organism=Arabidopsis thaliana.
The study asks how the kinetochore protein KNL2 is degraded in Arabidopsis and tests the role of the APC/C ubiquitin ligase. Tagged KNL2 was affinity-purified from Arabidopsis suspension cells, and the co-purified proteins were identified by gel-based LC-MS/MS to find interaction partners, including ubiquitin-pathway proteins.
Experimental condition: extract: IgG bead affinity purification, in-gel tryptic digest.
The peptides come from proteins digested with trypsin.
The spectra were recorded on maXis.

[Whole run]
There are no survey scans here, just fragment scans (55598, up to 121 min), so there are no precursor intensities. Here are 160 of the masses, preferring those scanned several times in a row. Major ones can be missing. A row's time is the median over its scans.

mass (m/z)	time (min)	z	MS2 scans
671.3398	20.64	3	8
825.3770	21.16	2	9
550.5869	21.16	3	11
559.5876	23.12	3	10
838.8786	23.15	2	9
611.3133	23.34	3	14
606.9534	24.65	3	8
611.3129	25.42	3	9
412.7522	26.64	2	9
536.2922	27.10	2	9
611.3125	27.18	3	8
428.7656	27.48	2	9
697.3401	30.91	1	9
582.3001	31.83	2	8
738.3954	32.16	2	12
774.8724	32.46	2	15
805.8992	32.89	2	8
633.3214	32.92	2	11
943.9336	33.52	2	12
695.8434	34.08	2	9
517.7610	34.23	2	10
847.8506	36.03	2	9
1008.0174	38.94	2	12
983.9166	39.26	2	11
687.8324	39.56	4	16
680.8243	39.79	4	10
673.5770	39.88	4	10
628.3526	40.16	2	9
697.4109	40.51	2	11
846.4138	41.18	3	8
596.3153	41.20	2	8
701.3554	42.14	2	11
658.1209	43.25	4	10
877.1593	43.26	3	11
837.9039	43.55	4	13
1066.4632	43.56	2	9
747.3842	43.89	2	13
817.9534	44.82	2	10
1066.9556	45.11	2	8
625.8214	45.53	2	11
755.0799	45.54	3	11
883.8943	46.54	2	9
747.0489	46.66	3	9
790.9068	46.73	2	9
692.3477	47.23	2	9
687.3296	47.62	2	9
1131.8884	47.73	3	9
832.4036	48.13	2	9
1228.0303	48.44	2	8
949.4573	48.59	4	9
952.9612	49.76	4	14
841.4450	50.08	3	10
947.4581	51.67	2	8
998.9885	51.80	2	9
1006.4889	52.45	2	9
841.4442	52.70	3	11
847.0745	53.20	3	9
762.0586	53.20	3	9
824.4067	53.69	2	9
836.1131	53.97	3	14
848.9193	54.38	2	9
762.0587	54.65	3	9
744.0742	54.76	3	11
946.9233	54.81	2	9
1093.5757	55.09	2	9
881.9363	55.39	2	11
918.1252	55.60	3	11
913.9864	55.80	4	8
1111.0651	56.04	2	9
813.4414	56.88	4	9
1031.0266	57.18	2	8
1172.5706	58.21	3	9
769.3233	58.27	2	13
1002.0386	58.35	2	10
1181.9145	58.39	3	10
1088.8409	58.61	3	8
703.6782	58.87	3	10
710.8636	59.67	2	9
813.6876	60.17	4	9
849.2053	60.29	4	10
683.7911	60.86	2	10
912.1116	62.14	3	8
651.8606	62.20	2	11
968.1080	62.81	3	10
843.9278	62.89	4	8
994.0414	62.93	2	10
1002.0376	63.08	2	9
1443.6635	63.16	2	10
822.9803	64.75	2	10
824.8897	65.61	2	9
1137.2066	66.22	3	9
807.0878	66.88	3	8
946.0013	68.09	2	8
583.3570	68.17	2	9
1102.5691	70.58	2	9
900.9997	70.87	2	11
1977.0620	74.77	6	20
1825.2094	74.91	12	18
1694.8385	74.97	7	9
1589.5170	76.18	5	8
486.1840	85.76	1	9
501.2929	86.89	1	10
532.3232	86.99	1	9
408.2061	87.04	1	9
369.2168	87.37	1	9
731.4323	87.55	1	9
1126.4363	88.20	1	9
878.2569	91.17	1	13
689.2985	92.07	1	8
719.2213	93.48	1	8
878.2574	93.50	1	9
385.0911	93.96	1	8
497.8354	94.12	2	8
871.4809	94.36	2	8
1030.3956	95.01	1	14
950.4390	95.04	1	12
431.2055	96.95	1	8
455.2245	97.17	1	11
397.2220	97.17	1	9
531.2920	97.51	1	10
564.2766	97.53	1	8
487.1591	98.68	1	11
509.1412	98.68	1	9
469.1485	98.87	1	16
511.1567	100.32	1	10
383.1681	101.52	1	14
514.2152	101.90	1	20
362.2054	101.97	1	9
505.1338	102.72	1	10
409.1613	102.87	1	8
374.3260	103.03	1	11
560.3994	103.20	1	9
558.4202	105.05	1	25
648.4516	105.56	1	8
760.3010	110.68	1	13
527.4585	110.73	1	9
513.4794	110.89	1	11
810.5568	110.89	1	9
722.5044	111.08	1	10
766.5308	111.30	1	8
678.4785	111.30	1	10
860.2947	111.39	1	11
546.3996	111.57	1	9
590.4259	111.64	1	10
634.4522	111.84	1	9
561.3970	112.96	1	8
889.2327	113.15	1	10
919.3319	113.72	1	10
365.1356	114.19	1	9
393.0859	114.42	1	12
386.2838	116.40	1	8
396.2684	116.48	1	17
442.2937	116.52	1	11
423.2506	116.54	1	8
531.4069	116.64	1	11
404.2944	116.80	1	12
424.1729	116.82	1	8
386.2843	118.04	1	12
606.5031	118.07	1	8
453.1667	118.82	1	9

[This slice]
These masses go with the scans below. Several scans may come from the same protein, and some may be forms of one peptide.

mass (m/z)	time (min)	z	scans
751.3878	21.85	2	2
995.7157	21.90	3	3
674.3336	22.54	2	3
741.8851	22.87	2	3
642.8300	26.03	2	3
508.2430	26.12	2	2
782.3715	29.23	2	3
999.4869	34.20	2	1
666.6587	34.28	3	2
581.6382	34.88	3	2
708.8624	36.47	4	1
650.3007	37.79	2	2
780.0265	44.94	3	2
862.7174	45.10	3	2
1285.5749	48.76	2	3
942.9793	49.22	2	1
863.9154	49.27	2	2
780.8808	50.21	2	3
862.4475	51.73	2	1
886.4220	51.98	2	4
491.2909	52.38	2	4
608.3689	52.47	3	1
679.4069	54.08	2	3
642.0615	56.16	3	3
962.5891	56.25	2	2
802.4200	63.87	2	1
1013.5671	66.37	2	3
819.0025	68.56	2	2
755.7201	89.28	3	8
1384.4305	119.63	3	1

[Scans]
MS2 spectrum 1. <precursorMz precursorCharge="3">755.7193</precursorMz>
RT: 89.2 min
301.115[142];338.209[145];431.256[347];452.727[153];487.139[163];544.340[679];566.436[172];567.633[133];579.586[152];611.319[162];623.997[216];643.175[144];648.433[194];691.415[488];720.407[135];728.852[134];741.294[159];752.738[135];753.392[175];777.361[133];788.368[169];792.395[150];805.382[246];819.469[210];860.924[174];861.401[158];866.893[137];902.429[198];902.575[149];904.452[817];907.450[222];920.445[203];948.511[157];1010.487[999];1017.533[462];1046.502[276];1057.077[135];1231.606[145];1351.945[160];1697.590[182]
Interpretation: unknown

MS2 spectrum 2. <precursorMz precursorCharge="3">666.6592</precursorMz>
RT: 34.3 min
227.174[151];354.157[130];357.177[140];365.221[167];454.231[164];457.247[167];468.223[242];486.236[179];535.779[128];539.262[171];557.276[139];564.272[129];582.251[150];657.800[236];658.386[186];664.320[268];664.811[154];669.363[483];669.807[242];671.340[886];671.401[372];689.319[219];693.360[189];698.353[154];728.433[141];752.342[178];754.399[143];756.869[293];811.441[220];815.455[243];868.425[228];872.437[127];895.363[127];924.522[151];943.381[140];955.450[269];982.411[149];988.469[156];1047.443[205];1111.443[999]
Interpretation: EAVWAISNATSGGNHDQIK
Assignment confidence: 90%
Peak identities:
m/z 754.399: y6
m/z 868.425: y8
m/z 955.450: y9
m/z 564.272: y11++
m/z 664.811: y13++
m/z 756.869: y15++
m/z 486.236: b4
m/z 557.276: b5
m/z 468.223: b4-H2O
m/z 539.262: b5-H2O
m/z 357.177: DQI internal

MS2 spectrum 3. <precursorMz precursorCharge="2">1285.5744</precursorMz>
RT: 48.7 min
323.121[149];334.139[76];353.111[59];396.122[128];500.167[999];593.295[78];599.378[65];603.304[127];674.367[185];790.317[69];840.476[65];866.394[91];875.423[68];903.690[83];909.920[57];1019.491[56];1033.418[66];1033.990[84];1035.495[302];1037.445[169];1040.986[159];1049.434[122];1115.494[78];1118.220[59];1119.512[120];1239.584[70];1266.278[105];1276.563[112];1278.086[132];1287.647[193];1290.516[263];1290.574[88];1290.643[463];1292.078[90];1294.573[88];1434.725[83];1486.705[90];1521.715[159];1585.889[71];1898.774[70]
Interpretation: EGFNPSMASQPGQDFSSSLPTETR
Assignment confidence: 60%
Runners-up: anything else, probability 40%
Peak identities:
m/z 603.304: y5
m/z 1239.584: y11
m/z 1521.715: y14
m/z 334.139: b3
m/z 1049.434: b10
m/z 1276.563: prec-H2O++

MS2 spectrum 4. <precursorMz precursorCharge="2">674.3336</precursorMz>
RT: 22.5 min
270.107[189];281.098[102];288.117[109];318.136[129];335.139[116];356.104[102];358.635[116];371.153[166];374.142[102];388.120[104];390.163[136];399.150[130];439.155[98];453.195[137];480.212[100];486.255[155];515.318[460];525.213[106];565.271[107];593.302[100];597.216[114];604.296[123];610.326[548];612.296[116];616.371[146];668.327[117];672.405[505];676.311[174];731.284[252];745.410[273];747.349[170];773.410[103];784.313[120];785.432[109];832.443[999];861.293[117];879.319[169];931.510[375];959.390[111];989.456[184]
Interpretation: ADTEVSETPTAVK
Assignment confidence: 99%
Peak identities:
m/z 515.318: y5
m/z 616.371: y6
m/z 745.410: y7
m/z 832.443: y8
m/z 931.510: y9
m/z 288.117: b3
m/z 270.107: b3-H2O
m/z 399.150: b4-H2O

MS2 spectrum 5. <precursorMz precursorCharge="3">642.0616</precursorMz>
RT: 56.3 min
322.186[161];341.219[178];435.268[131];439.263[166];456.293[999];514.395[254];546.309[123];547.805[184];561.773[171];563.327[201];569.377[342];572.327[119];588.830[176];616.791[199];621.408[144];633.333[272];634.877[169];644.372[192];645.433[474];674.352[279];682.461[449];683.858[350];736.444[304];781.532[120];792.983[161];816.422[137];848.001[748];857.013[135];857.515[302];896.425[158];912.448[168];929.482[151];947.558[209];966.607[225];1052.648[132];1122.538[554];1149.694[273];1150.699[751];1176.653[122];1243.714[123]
Interpretation: LVQLLAHPSPSVLIPALR
Assignment confidence: 90%
Peak identities:
m/z 456.293: y4
m/z 569.377: y5
m/z 682.461: y6
m/z 781.532: y7
m/z 1052.648: y10
m/z 1149.694: y11
m/z 341.219: b3
m/z 572.327: b11++
m/z 439.263: y4-NH3
m/z 634.877: y12-H2O++
m/z 848.001: y16-NH3++
m/z 563.327: b11-H2O++
m/z 322.186: LAH internal

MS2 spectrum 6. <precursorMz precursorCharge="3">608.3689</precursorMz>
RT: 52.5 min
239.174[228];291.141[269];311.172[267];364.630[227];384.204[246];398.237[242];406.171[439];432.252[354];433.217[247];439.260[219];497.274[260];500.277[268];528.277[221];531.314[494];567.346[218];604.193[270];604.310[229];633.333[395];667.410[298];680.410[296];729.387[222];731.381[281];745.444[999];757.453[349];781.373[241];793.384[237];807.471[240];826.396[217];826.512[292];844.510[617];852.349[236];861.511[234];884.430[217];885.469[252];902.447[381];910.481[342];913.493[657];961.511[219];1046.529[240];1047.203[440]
Interpretation: SIIKPQVNVVTIVDGLK
Assignment confidence: 90%
Peak identities:
m/z 432.252: y4
m/z 531.314: y5
m/z 745.444: y7
m/z 844.510: y8
m/z 667.410: b6
m/z 826.512: y8-H2O

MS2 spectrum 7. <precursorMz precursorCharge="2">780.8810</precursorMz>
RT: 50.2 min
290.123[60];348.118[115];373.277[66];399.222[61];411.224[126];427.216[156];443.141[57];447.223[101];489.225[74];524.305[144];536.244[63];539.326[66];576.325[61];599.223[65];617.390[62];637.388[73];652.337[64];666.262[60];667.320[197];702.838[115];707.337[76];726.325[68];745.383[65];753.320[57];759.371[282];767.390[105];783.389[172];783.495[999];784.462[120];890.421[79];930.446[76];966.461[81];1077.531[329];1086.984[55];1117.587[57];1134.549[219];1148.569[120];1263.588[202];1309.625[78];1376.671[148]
Interpretation: SPIEGFYLAGDYTK
Assignment confidence: 99%
Peak identities:
m/z 411.224: y3
m/z 767.390: y7
m/z 930.446: y8
m/z 1077.531: y9
m/z 1134.549: y10
m/z 1263.588: y11
m/z 1376.671: y12
m/z 427.216: b4
m/z 399.222: a4
m/z 447.223: IEGF internal
m/z 707.337: PIEGFY internal

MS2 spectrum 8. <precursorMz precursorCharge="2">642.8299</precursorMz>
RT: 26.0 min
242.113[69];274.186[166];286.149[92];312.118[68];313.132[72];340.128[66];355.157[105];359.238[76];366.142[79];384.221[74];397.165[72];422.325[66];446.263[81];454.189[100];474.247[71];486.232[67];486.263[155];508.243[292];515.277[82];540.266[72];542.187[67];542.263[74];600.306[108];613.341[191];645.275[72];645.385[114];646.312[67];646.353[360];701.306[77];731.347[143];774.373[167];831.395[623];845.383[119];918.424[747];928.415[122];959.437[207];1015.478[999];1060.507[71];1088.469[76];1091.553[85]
Interpretation: GVLPSGGGVQEER
Assignment confidence: 90%
Peak identities:
m/z 774.373: y7
m/z 831.395: y8
m/z 918.424: y9
m/z 1015.478: y10
m/z 508.243: y10++
m/z 286.149: y2-H2O
m/z 242.113: PSG internal

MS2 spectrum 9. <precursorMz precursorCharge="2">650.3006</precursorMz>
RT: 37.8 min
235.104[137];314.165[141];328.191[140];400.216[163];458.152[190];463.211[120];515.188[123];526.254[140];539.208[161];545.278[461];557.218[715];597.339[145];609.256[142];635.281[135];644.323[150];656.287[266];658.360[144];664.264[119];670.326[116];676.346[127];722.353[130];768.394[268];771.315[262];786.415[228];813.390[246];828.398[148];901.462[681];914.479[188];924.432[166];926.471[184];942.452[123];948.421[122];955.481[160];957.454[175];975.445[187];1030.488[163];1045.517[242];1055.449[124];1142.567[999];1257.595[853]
Interpretation: EDIESSLTDYK
Assignment confidence: 90%
Peak identities:
m/z 526.254: y4
m/z 813.390: y7
m/z 942.452: y8
m/z 924.432: y8-H2O
m/z 463.211: y8-NH3++

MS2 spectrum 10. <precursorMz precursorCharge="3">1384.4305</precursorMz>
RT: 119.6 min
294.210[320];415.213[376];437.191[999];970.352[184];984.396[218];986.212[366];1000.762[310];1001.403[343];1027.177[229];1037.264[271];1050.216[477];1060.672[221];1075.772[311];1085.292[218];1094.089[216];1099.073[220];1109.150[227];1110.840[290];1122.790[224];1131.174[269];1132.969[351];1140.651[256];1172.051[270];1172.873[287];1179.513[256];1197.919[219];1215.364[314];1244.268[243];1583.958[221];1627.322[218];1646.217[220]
Interpretation: unassigned

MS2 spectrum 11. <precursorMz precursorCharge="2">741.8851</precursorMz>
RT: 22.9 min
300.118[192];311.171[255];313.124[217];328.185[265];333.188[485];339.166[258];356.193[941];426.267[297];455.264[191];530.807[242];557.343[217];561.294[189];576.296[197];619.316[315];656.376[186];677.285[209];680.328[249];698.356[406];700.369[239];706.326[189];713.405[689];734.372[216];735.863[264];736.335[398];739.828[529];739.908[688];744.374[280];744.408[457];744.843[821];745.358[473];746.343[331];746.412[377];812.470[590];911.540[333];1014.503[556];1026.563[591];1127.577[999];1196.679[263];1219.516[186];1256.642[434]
Interpretation: NLQLSQTHVEASR
Assignment confidence: 90%
Peak identities:
m/z 333.188: y3
m/z 561.294: y5
m/z 698.356: y6
m/z 1014.503: y9
m/z 1127.577: y10
m/z 356.193: b3
m/z 619.316: y11-H2O++
m/z 339.166: b3-NH3
Likely also present: VGQAVDVVGQAGRPK (2+), giving y7 713.405, y8 812.470, y9 911.540, y10 1026.563, y12 1196.679

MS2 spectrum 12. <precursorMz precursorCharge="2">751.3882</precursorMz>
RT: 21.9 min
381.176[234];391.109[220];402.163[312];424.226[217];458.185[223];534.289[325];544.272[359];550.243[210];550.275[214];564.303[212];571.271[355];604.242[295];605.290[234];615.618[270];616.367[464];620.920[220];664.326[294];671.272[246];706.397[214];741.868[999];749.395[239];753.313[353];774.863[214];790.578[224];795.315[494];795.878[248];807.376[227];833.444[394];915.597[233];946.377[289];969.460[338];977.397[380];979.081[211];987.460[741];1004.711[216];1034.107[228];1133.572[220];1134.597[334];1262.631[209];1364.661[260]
Interpretation: no peptide assigned

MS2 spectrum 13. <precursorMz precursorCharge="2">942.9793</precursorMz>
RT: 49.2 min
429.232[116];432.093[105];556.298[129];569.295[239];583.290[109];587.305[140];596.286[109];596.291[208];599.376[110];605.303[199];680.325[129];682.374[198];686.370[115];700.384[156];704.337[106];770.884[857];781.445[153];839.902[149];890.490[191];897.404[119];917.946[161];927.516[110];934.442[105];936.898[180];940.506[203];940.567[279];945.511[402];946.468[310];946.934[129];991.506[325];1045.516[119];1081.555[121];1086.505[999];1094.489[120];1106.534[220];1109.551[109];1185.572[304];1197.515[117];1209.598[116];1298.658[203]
Interpretation: ETVVSAIVPVDEVEENR
Assignment confidence: 90%
Peak identities:
m/z 1086.505: y9
m/z 1185.572: y10
m/z 1298.658: y11
m/z 429.232: b4
m/z 587.305: b6
m/z 700.384: b7
m/z 569.295: b6-H2O
m/z 682.374: b7-H2O
m/z 781.445: b8-H2O

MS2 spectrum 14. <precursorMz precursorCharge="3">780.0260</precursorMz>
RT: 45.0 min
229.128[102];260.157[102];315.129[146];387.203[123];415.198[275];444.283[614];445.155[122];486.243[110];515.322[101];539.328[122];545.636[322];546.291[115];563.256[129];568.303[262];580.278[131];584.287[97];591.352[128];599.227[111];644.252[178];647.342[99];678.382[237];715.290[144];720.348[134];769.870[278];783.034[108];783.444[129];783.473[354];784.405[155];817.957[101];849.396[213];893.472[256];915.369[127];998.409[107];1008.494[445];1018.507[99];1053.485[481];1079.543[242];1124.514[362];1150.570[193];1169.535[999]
Interpretation: ADEEQAAEATATAADSQSFPSLK
Assignment confidence: 99%
Peak identities:
m/z 444.283: y4
m/z 591.352: y5
m/z 678.382: y6
m/z 893.472: y8
m/z 1008.494: y9
m/z 1079.543: y10
m/z 1150.570: y11
m/z 445.155: b4
m/z 644.252: b6
m/z 715.290: b7
m/z 915.369: b9
m/z 998.409: b10-H2O
m/z 1169.535: prec++

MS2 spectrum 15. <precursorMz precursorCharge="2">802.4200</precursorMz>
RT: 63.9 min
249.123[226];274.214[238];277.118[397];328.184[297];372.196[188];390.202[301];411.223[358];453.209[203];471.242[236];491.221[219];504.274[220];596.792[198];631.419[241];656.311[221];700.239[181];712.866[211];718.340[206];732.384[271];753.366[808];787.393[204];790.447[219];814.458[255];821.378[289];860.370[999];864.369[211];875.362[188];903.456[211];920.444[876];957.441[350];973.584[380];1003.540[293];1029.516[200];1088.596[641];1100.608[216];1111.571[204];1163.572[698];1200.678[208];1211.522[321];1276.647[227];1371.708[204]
Interpretation: VDILC(cam)SLAEVSLER
Assignment confidence: 90%
Peak identities:
m/z 504.274: y4
m/z 732.384: y6
m/z 1003.540: y9
m/z 1163.572: y10
m/z 1276.647: y11
m/z 328.184: b3
m/z 1371.708: y12-H2O

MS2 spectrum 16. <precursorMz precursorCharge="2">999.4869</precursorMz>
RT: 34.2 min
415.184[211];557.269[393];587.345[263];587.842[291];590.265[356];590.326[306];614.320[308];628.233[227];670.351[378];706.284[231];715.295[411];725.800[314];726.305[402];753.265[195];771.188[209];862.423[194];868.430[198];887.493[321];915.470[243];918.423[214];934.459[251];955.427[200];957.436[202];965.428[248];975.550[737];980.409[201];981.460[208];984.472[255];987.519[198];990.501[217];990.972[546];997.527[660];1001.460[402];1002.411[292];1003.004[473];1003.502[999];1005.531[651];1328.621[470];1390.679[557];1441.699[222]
Interpretation: EAVWAISNATSGGNHDQIK
Assignment confidence: 60%
Runners-up: anything else, probability 40%
Peak identities:
m/z 868.430: y8
m/z 1328.621: y13
m/z 1441.699: y14
m/z 557.269: b5
m/z 670.351: b6
m/z 990.501: prec-H2O++
m/z 990.972: prec-NH3++

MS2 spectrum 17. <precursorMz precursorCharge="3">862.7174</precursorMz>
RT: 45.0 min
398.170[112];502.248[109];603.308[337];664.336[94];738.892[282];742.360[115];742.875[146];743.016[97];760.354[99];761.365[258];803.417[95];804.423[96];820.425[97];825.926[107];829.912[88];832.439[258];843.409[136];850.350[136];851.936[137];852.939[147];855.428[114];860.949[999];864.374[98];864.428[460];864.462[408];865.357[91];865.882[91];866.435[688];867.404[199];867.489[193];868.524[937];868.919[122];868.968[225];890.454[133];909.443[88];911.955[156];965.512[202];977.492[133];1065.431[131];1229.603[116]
Interpretation: EGFNPSM(ox)ASQPGQDFSSSLPTETR
Assignment confidence: 90%
Peak identities:
m/z 603.308: y5
m/z 803.417: y7
m/z 890.454: y8
m/z 977.492: y9
m/z 761.365: y14++
m/z 868.919: y16++
m/z 850.350: b8
m/z 1065.431: b10
m/z 804.423: y7 M+1

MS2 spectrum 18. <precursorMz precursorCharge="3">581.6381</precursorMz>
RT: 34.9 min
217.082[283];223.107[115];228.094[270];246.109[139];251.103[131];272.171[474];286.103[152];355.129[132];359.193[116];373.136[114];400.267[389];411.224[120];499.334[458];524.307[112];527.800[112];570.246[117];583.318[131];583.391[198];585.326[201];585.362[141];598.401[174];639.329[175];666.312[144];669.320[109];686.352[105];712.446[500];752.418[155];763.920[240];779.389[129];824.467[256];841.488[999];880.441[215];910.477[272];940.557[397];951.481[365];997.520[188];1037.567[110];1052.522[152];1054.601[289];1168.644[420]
Interpretation: SESSALNNVENVVKPR
Assignment confidence: 99%
Peak identities:
m/z 272.171: y2
m/z 400.267: y3
m/z 499.334: y4
m/z 598.401: y5
m/z 712.446: y6
m/z 841.488: y7
m/z 940.557: y8
m/z 1054.601: y9
m/z 527.800: y9++
m/z 1168.644: y10
m/z 763.920: y14++
m/z 217.082: b2
m/z 824.467: y7-NH3
m/z 1037.567: y9-NH3
m/z 286.103: b3-H2O
m/z 373.136: b4-H2O
m/z 246.109: SSA internal
m/z 359.193: SSAL internal

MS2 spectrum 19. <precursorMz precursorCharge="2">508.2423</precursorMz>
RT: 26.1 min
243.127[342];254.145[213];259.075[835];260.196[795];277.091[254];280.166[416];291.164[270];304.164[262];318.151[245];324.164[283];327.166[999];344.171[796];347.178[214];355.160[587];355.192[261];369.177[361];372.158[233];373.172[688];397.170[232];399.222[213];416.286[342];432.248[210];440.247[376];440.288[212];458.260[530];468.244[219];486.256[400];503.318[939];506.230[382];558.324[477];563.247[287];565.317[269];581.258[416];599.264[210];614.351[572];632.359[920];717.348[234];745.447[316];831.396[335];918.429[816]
Interpretation: PSGGGVQEER
Assignment confidence: 80%
Runners-up: anything else, probability 20%
Peak identities:
m/z 304.164: y2
m/z 717.348: y6
m/z 831.396: y8
m/z 918.429: y9

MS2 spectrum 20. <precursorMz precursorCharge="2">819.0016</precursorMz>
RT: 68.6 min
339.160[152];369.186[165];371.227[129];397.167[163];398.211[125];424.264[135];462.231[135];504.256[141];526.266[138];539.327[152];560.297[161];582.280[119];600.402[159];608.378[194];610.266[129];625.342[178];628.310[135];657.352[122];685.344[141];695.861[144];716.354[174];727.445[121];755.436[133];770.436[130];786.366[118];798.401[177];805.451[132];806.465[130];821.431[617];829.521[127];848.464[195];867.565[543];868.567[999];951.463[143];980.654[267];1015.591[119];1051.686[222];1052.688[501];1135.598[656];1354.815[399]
Interpretation: AVISSQALPGLLNLLK
Assignment confidence: 90%
Peak identities:
m/z 600.402: y5
m/z 867.565: y8
m/z 980.654: y9
m/z 1051.686: y10
m/z 371.227: b4
m/z 657.352: b7
m/z 770.436: b8

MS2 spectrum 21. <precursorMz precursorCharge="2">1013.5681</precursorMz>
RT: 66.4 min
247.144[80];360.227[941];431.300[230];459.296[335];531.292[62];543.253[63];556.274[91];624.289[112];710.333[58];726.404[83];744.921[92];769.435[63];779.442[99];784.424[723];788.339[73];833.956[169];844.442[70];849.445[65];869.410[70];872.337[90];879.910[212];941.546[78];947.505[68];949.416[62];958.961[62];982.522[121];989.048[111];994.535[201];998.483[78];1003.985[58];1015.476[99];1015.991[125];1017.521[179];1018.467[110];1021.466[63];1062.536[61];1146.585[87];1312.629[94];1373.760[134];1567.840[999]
Interpretation: FVLVPGTQVQIDQLLAER
Assignment confidence: 90%
Peak identities:
m/z 1567.840: y14
m/z 784.424: y14++
m/z 833.956: y15++
m/z 247.144: b2
m/z 360.227: b3
m/z 459.296: b4
m/z 941.546: b9
m/z 431.300: a4

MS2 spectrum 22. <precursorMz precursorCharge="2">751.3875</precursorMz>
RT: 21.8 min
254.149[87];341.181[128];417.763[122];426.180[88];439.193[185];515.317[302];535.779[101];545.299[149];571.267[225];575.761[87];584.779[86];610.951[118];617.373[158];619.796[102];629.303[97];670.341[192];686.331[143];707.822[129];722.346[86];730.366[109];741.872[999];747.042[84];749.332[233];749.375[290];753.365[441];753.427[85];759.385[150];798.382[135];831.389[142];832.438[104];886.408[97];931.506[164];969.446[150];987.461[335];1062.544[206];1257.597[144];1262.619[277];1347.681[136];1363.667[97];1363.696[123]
Interpretation: (+26)-KADTEVSETPTAVK
Assignment confidence: 35%
Runners-up: anything else, probability 65%
Peak identities:
m/z 515.317: y5
m/z 832.438: y8
m/z 931.506: y9
m/z 341.181: b3
m/z 571.267: b5
m/z 670.341: b6
m/z 886.408: b8
m/z 987.461: b9
m/z 969.446: b9-H2O
m/z 619.796: b12-H2O++

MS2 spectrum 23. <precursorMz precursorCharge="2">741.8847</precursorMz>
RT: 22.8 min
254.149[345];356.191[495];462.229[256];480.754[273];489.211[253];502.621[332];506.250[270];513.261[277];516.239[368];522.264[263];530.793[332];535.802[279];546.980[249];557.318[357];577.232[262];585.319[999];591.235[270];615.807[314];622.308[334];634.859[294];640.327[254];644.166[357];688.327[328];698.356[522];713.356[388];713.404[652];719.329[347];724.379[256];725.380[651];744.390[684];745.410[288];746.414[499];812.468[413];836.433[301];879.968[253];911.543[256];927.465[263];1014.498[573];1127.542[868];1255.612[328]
The same precursor as scan 11 and at about the same time. Recurring here: scan 11's b3, y6 and y9.
Interpretation: NLQLSQTHVEASR
Assignment confidence: 90%
Peak identities:
m/z 462.229: y4
m/z 698.356: y6
m/z 927.465: y8
m/z 1014.498: y9
m/z 356.191: b3

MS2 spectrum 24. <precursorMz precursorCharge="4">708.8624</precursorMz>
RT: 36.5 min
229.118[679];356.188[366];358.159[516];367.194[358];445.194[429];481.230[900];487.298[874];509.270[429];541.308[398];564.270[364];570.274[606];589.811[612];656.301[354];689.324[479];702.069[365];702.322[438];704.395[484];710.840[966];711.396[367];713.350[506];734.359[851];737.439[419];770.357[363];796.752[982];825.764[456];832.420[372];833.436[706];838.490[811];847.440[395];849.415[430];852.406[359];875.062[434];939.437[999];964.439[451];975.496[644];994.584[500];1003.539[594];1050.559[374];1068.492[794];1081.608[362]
Interpretation: DLESPTVSTAHTGAAGGGAASGVTHLGVVGR
Assignment confidence: 90%
Peak identities:
m/z 487.298: y5
m/z 737.439: y7
m/z 838.490: y8
m/z 994.584: y10
m/z 1081.608: y11
m/z 541.308: y11++
m/z 796.752: y27+++
m/z 825.764: y28+++
m/z 229.118: b2
m/z 358.159: b3
m/z 445.194: b4
m/z 710.840: b15-H2O++
m/z 939.437: b22-H2O++

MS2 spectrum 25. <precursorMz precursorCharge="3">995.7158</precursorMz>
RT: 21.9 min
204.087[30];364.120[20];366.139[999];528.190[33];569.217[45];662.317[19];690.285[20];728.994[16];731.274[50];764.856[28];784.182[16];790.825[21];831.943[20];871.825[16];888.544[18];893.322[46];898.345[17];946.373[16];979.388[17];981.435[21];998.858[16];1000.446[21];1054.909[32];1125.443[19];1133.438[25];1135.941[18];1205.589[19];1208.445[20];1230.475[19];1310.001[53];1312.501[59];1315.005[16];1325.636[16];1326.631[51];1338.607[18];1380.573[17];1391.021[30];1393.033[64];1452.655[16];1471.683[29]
Interpretation: none found

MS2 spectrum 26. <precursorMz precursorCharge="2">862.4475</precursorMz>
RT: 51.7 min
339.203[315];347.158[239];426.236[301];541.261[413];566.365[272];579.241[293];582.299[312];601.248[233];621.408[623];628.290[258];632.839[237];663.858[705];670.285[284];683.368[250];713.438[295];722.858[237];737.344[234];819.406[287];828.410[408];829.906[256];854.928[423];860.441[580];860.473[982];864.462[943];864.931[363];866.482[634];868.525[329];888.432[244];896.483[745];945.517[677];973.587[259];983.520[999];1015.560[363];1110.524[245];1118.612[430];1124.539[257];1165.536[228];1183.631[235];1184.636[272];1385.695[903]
Interpretation: PIQSDSISPAFTSFVK
Assignment confidence: 90%
Peak identities:
m/z 896.483: y8
m/z 983.520: y9
m/z 1183.631: y11
m/z 1385.695: y13
m/z 339.203: b3
m/z 426.236: b4
m/z 541.261: b5
m/z 628.290: b6
m/z 828.410: b8
m/z 1184.636: y11 M+1

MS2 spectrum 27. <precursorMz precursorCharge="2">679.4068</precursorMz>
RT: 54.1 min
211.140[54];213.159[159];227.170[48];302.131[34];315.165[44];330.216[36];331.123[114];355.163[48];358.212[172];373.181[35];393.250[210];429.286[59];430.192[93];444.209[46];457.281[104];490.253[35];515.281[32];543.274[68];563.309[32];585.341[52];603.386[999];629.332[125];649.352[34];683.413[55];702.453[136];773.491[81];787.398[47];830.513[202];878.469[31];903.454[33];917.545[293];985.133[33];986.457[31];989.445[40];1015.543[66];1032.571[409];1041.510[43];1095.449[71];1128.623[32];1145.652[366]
Interpretation: VIIDSGAVPLFVK
Assignment confidence: 99%
Peak identities:
m/z 393.250: y3
m/z 603.386: y5
m/z 702.453: y6
m/z 773.491: y7
m/z 830.513: y8
m/z 917.545: y9
m/z 1032.571: y10
m/z 1145.652: y11
m/z 213.159: b2
m/z 1015.543: y10-NH3
m/z 1128.623: y11-NH3
m/z 315.165: SGAV internal
m/z 331.123: DSGA internal
m/z 358.212: PLF internal
m/z 457.281: VPLF internal

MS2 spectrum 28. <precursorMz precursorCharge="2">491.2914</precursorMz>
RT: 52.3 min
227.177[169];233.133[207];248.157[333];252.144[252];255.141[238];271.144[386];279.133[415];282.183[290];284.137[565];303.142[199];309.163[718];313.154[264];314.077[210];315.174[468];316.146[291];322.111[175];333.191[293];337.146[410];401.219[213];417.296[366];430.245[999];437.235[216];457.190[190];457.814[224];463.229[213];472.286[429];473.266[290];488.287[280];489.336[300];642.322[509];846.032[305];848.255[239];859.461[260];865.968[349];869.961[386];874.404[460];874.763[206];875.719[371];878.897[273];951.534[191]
Interpretation: LLLPDPWK
Assignment confidence: 65%
Runners-up: anything else, probability 35%
Peak identities:
m/z 333.191: y2
m/z 430.245: y3
m/z 642.322: y5
m/z 227.177: b2
m/z 313.154: y5-NH3++

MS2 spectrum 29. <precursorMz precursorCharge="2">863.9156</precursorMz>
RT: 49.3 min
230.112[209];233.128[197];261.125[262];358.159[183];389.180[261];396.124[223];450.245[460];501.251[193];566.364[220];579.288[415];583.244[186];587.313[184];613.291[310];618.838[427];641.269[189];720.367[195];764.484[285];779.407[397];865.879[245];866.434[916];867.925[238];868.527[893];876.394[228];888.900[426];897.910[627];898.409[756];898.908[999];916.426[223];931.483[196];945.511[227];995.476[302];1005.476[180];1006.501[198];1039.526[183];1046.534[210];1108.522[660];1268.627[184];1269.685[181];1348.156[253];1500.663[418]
Interpretation: LIEDFNESSLEFQR
Assignment confidence: 90%
Peak identities:
m/z 450.245: y3
m/z 579.288: y4
m/z 779.407: y6
m/z 866.434: y7
m/z 995.476: y8
m/z 1500.663: y12
m/z 358.159: IED internal

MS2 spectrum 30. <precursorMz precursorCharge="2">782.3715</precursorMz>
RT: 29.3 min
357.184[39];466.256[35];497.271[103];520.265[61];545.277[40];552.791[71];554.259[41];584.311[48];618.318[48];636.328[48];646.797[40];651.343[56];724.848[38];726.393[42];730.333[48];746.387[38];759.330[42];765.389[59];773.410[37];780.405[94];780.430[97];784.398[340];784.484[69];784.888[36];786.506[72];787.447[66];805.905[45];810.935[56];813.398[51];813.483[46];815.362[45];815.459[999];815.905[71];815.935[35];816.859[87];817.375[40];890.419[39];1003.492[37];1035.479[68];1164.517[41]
Interpretation: ASLGAESDSSSFHIR
Assignment confidence: 75%
Runners-up: anything else, probability 25%
Peak identities:
m/z 746.387: y6
m/z 1035.479: y9
m/z 1164.517: y10
m/z 646.797: y12++

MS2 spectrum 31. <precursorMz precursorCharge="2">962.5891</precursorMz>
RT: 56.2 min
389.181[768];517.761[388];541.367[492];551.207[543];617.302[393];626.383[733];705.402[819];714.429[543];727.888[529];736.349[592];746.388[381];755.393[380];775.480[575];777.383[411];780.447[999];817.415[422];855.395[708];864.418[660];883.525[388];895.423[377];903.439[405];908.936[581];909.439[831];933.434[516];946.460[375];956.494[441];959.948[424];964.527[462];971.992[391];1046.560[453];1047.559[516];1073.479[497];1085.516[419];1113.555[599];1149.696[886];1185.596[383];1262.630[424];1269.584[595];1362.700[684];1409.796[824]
Interpretation: LVQLLAHPSPSVLIPALR
Assignment confidence: 35%
Runners-up: anything else, probability 65%
Peak identities:
m/z 1149.696: y11
m/z 775.480: b7

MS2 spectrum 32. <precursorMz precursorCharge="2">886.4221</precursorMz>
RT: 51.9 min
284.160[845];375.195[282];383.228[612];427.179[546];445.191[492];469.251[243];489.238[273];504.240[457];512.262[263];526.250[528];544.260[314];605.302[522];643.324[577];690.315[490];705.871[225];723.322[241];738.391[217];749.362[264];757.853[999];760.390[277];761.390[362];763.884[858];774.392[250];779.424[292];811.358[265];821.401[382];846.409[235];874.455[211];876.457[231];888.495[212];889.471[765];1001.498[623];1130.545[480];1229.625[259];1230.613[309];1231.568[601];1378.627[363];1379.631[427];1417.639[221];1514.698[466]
Interpretation: (ac)-SKPWGGIGAWADEAER
Assignment confidence: 90%
Peak identities:
m/z 375.195: y3
m/z 504.240: y4
m/z 1231.568: y12
m/z 1417.639: y13
m/z 1514.698: y14
m/z 757.853: y14++
m/z 1379.631: b13-H2O
m/z 469.251: KPWG internal

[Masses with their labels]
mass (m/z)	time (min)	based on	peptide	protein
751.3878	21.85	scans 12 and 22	(+26)-KADTEVSETPTAVK (only a guess)	EIF4B2, if the peptide is right
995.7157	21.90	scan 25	not assigned	-
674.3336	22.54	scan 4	ADTEVSETPTAVK	EIF4B2
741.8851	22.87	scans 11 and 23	NLQLSQTHVEASR	KCS9
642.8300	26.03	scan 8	GVLPSGGGVQEER	EIF4B2
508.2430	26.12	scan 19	PSGGGVQEER (uncertain)	EIF4B2, if the peptide is right
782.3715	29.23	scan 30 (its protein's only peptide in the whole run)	ASLGAESDSSSFHIR (uncertain)	tRNA pseudouridine(55) synthase (Q9LMV4), if the peptide is right (rests on one peptide)
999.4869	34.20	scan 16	EAVWAISNATSGGNHDQIK (uncertain)	IMPA6, if the peptide is right
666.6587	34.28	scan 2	EAVWAISNATSGGNHDQIK	IMPA6
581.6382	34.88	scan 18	SESSALNNVENVVKPR	EIF4B2
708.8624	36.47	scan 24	DLESPTVSTAHTGAAGGGAASGVTHLGVVGR	Tetratricopeptide SHNi-TPR domain-containing protein (A0A178UT22)
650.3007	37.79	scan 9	EDIESSLTDYK	Tetratricopeptide SHNi-TPR domain-containing protein (A0A178UT22)
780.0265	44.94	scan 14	ADEEQAAEATATAADSQSFPSLK	EIF4B2
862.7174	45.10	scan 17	EGFNPSM(ox)ASQPGQDFSSSLPTETR	IMPA6
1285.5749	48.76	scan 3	EGFNPSMASQPGQDFSSSLPTETR (uncertain)	IMPA6, if the peptide is right
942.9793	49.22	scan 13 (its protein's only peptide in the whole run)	ETVVSAIVPVDEVEENR	WRKY32 (rests on one peptide)
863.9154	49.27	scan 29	LIEDFNESSLEFQR	KCS9
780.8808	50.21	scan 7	SPIEGFYLAGDYTK	PDS
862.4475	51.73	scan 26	PIQSDSISPAFTSFVK	T3F20.1
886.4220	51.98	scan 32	(ac)-SKPWGGIGAWADEAER	EIF4B2
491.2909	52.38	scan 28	LLLPDPWK (uncertain)	PDS, if the peptide is right
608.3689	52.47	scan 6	SIIKPQVNVVTIVDGLK	EHD2
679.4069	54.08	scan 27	VIIDSGAVPLFVK	IMPA6
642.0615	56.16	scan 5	LVQLLAHPSPSVLIPALR	IMPA6
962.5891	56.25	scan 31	LVQLLAHPSPSVLIPALR (only a guess)	IMPA6, if the peptide is right
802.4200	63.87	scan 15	VDILC(cam)SLAEVSLER	Tetratricopeptide SHNi-TPR domain-containing protein (A0A178UT22)
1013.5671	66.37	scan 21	FVLVPGTQVQIDQLLAER	NAGS1
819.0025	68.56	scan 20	AVISSQALPGLLNLLK	IMPA6
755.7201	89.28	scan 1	not assigned	-
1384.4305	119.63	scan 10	not assigned	-

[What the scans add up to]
- Scans 2, 5, 17, 20 and 27: 5 peptides of Importin subunit alpha-6 (IMPA6, Q9FWY7). These scans cover residues 51-74, 157-169, 293-310, 325-340 and 392-410 of its 538 residues. Scans 3, 16 and 31 may belong here too.
- Scans 4, 8, 14, 18 and 32: 5 peptides of Eukaryotic translation initiation factor 4B2 (EIF4B2, Q9SAD7). These scans cover residues 2-40, 254-266, 276-288 and 345-360 of its 549 residues. Scans 19 and 22 may belong here too.
- Scans 9, 15 and 24: 3 peptides of Tetratricopeptide SHNi-TPR domain-containing protein (AXX17_At4g42380, A0A178UT22). These scans cover residues 240-264 and 429-459 of its 492 residues.
- Scans 11, 23 and 29: 2 peptides of 3-ketoacyl-CoA synthase 9 (KCS9, Q9SIX1). These scans cover residues 135-148 and 424-436 of its 512 residues.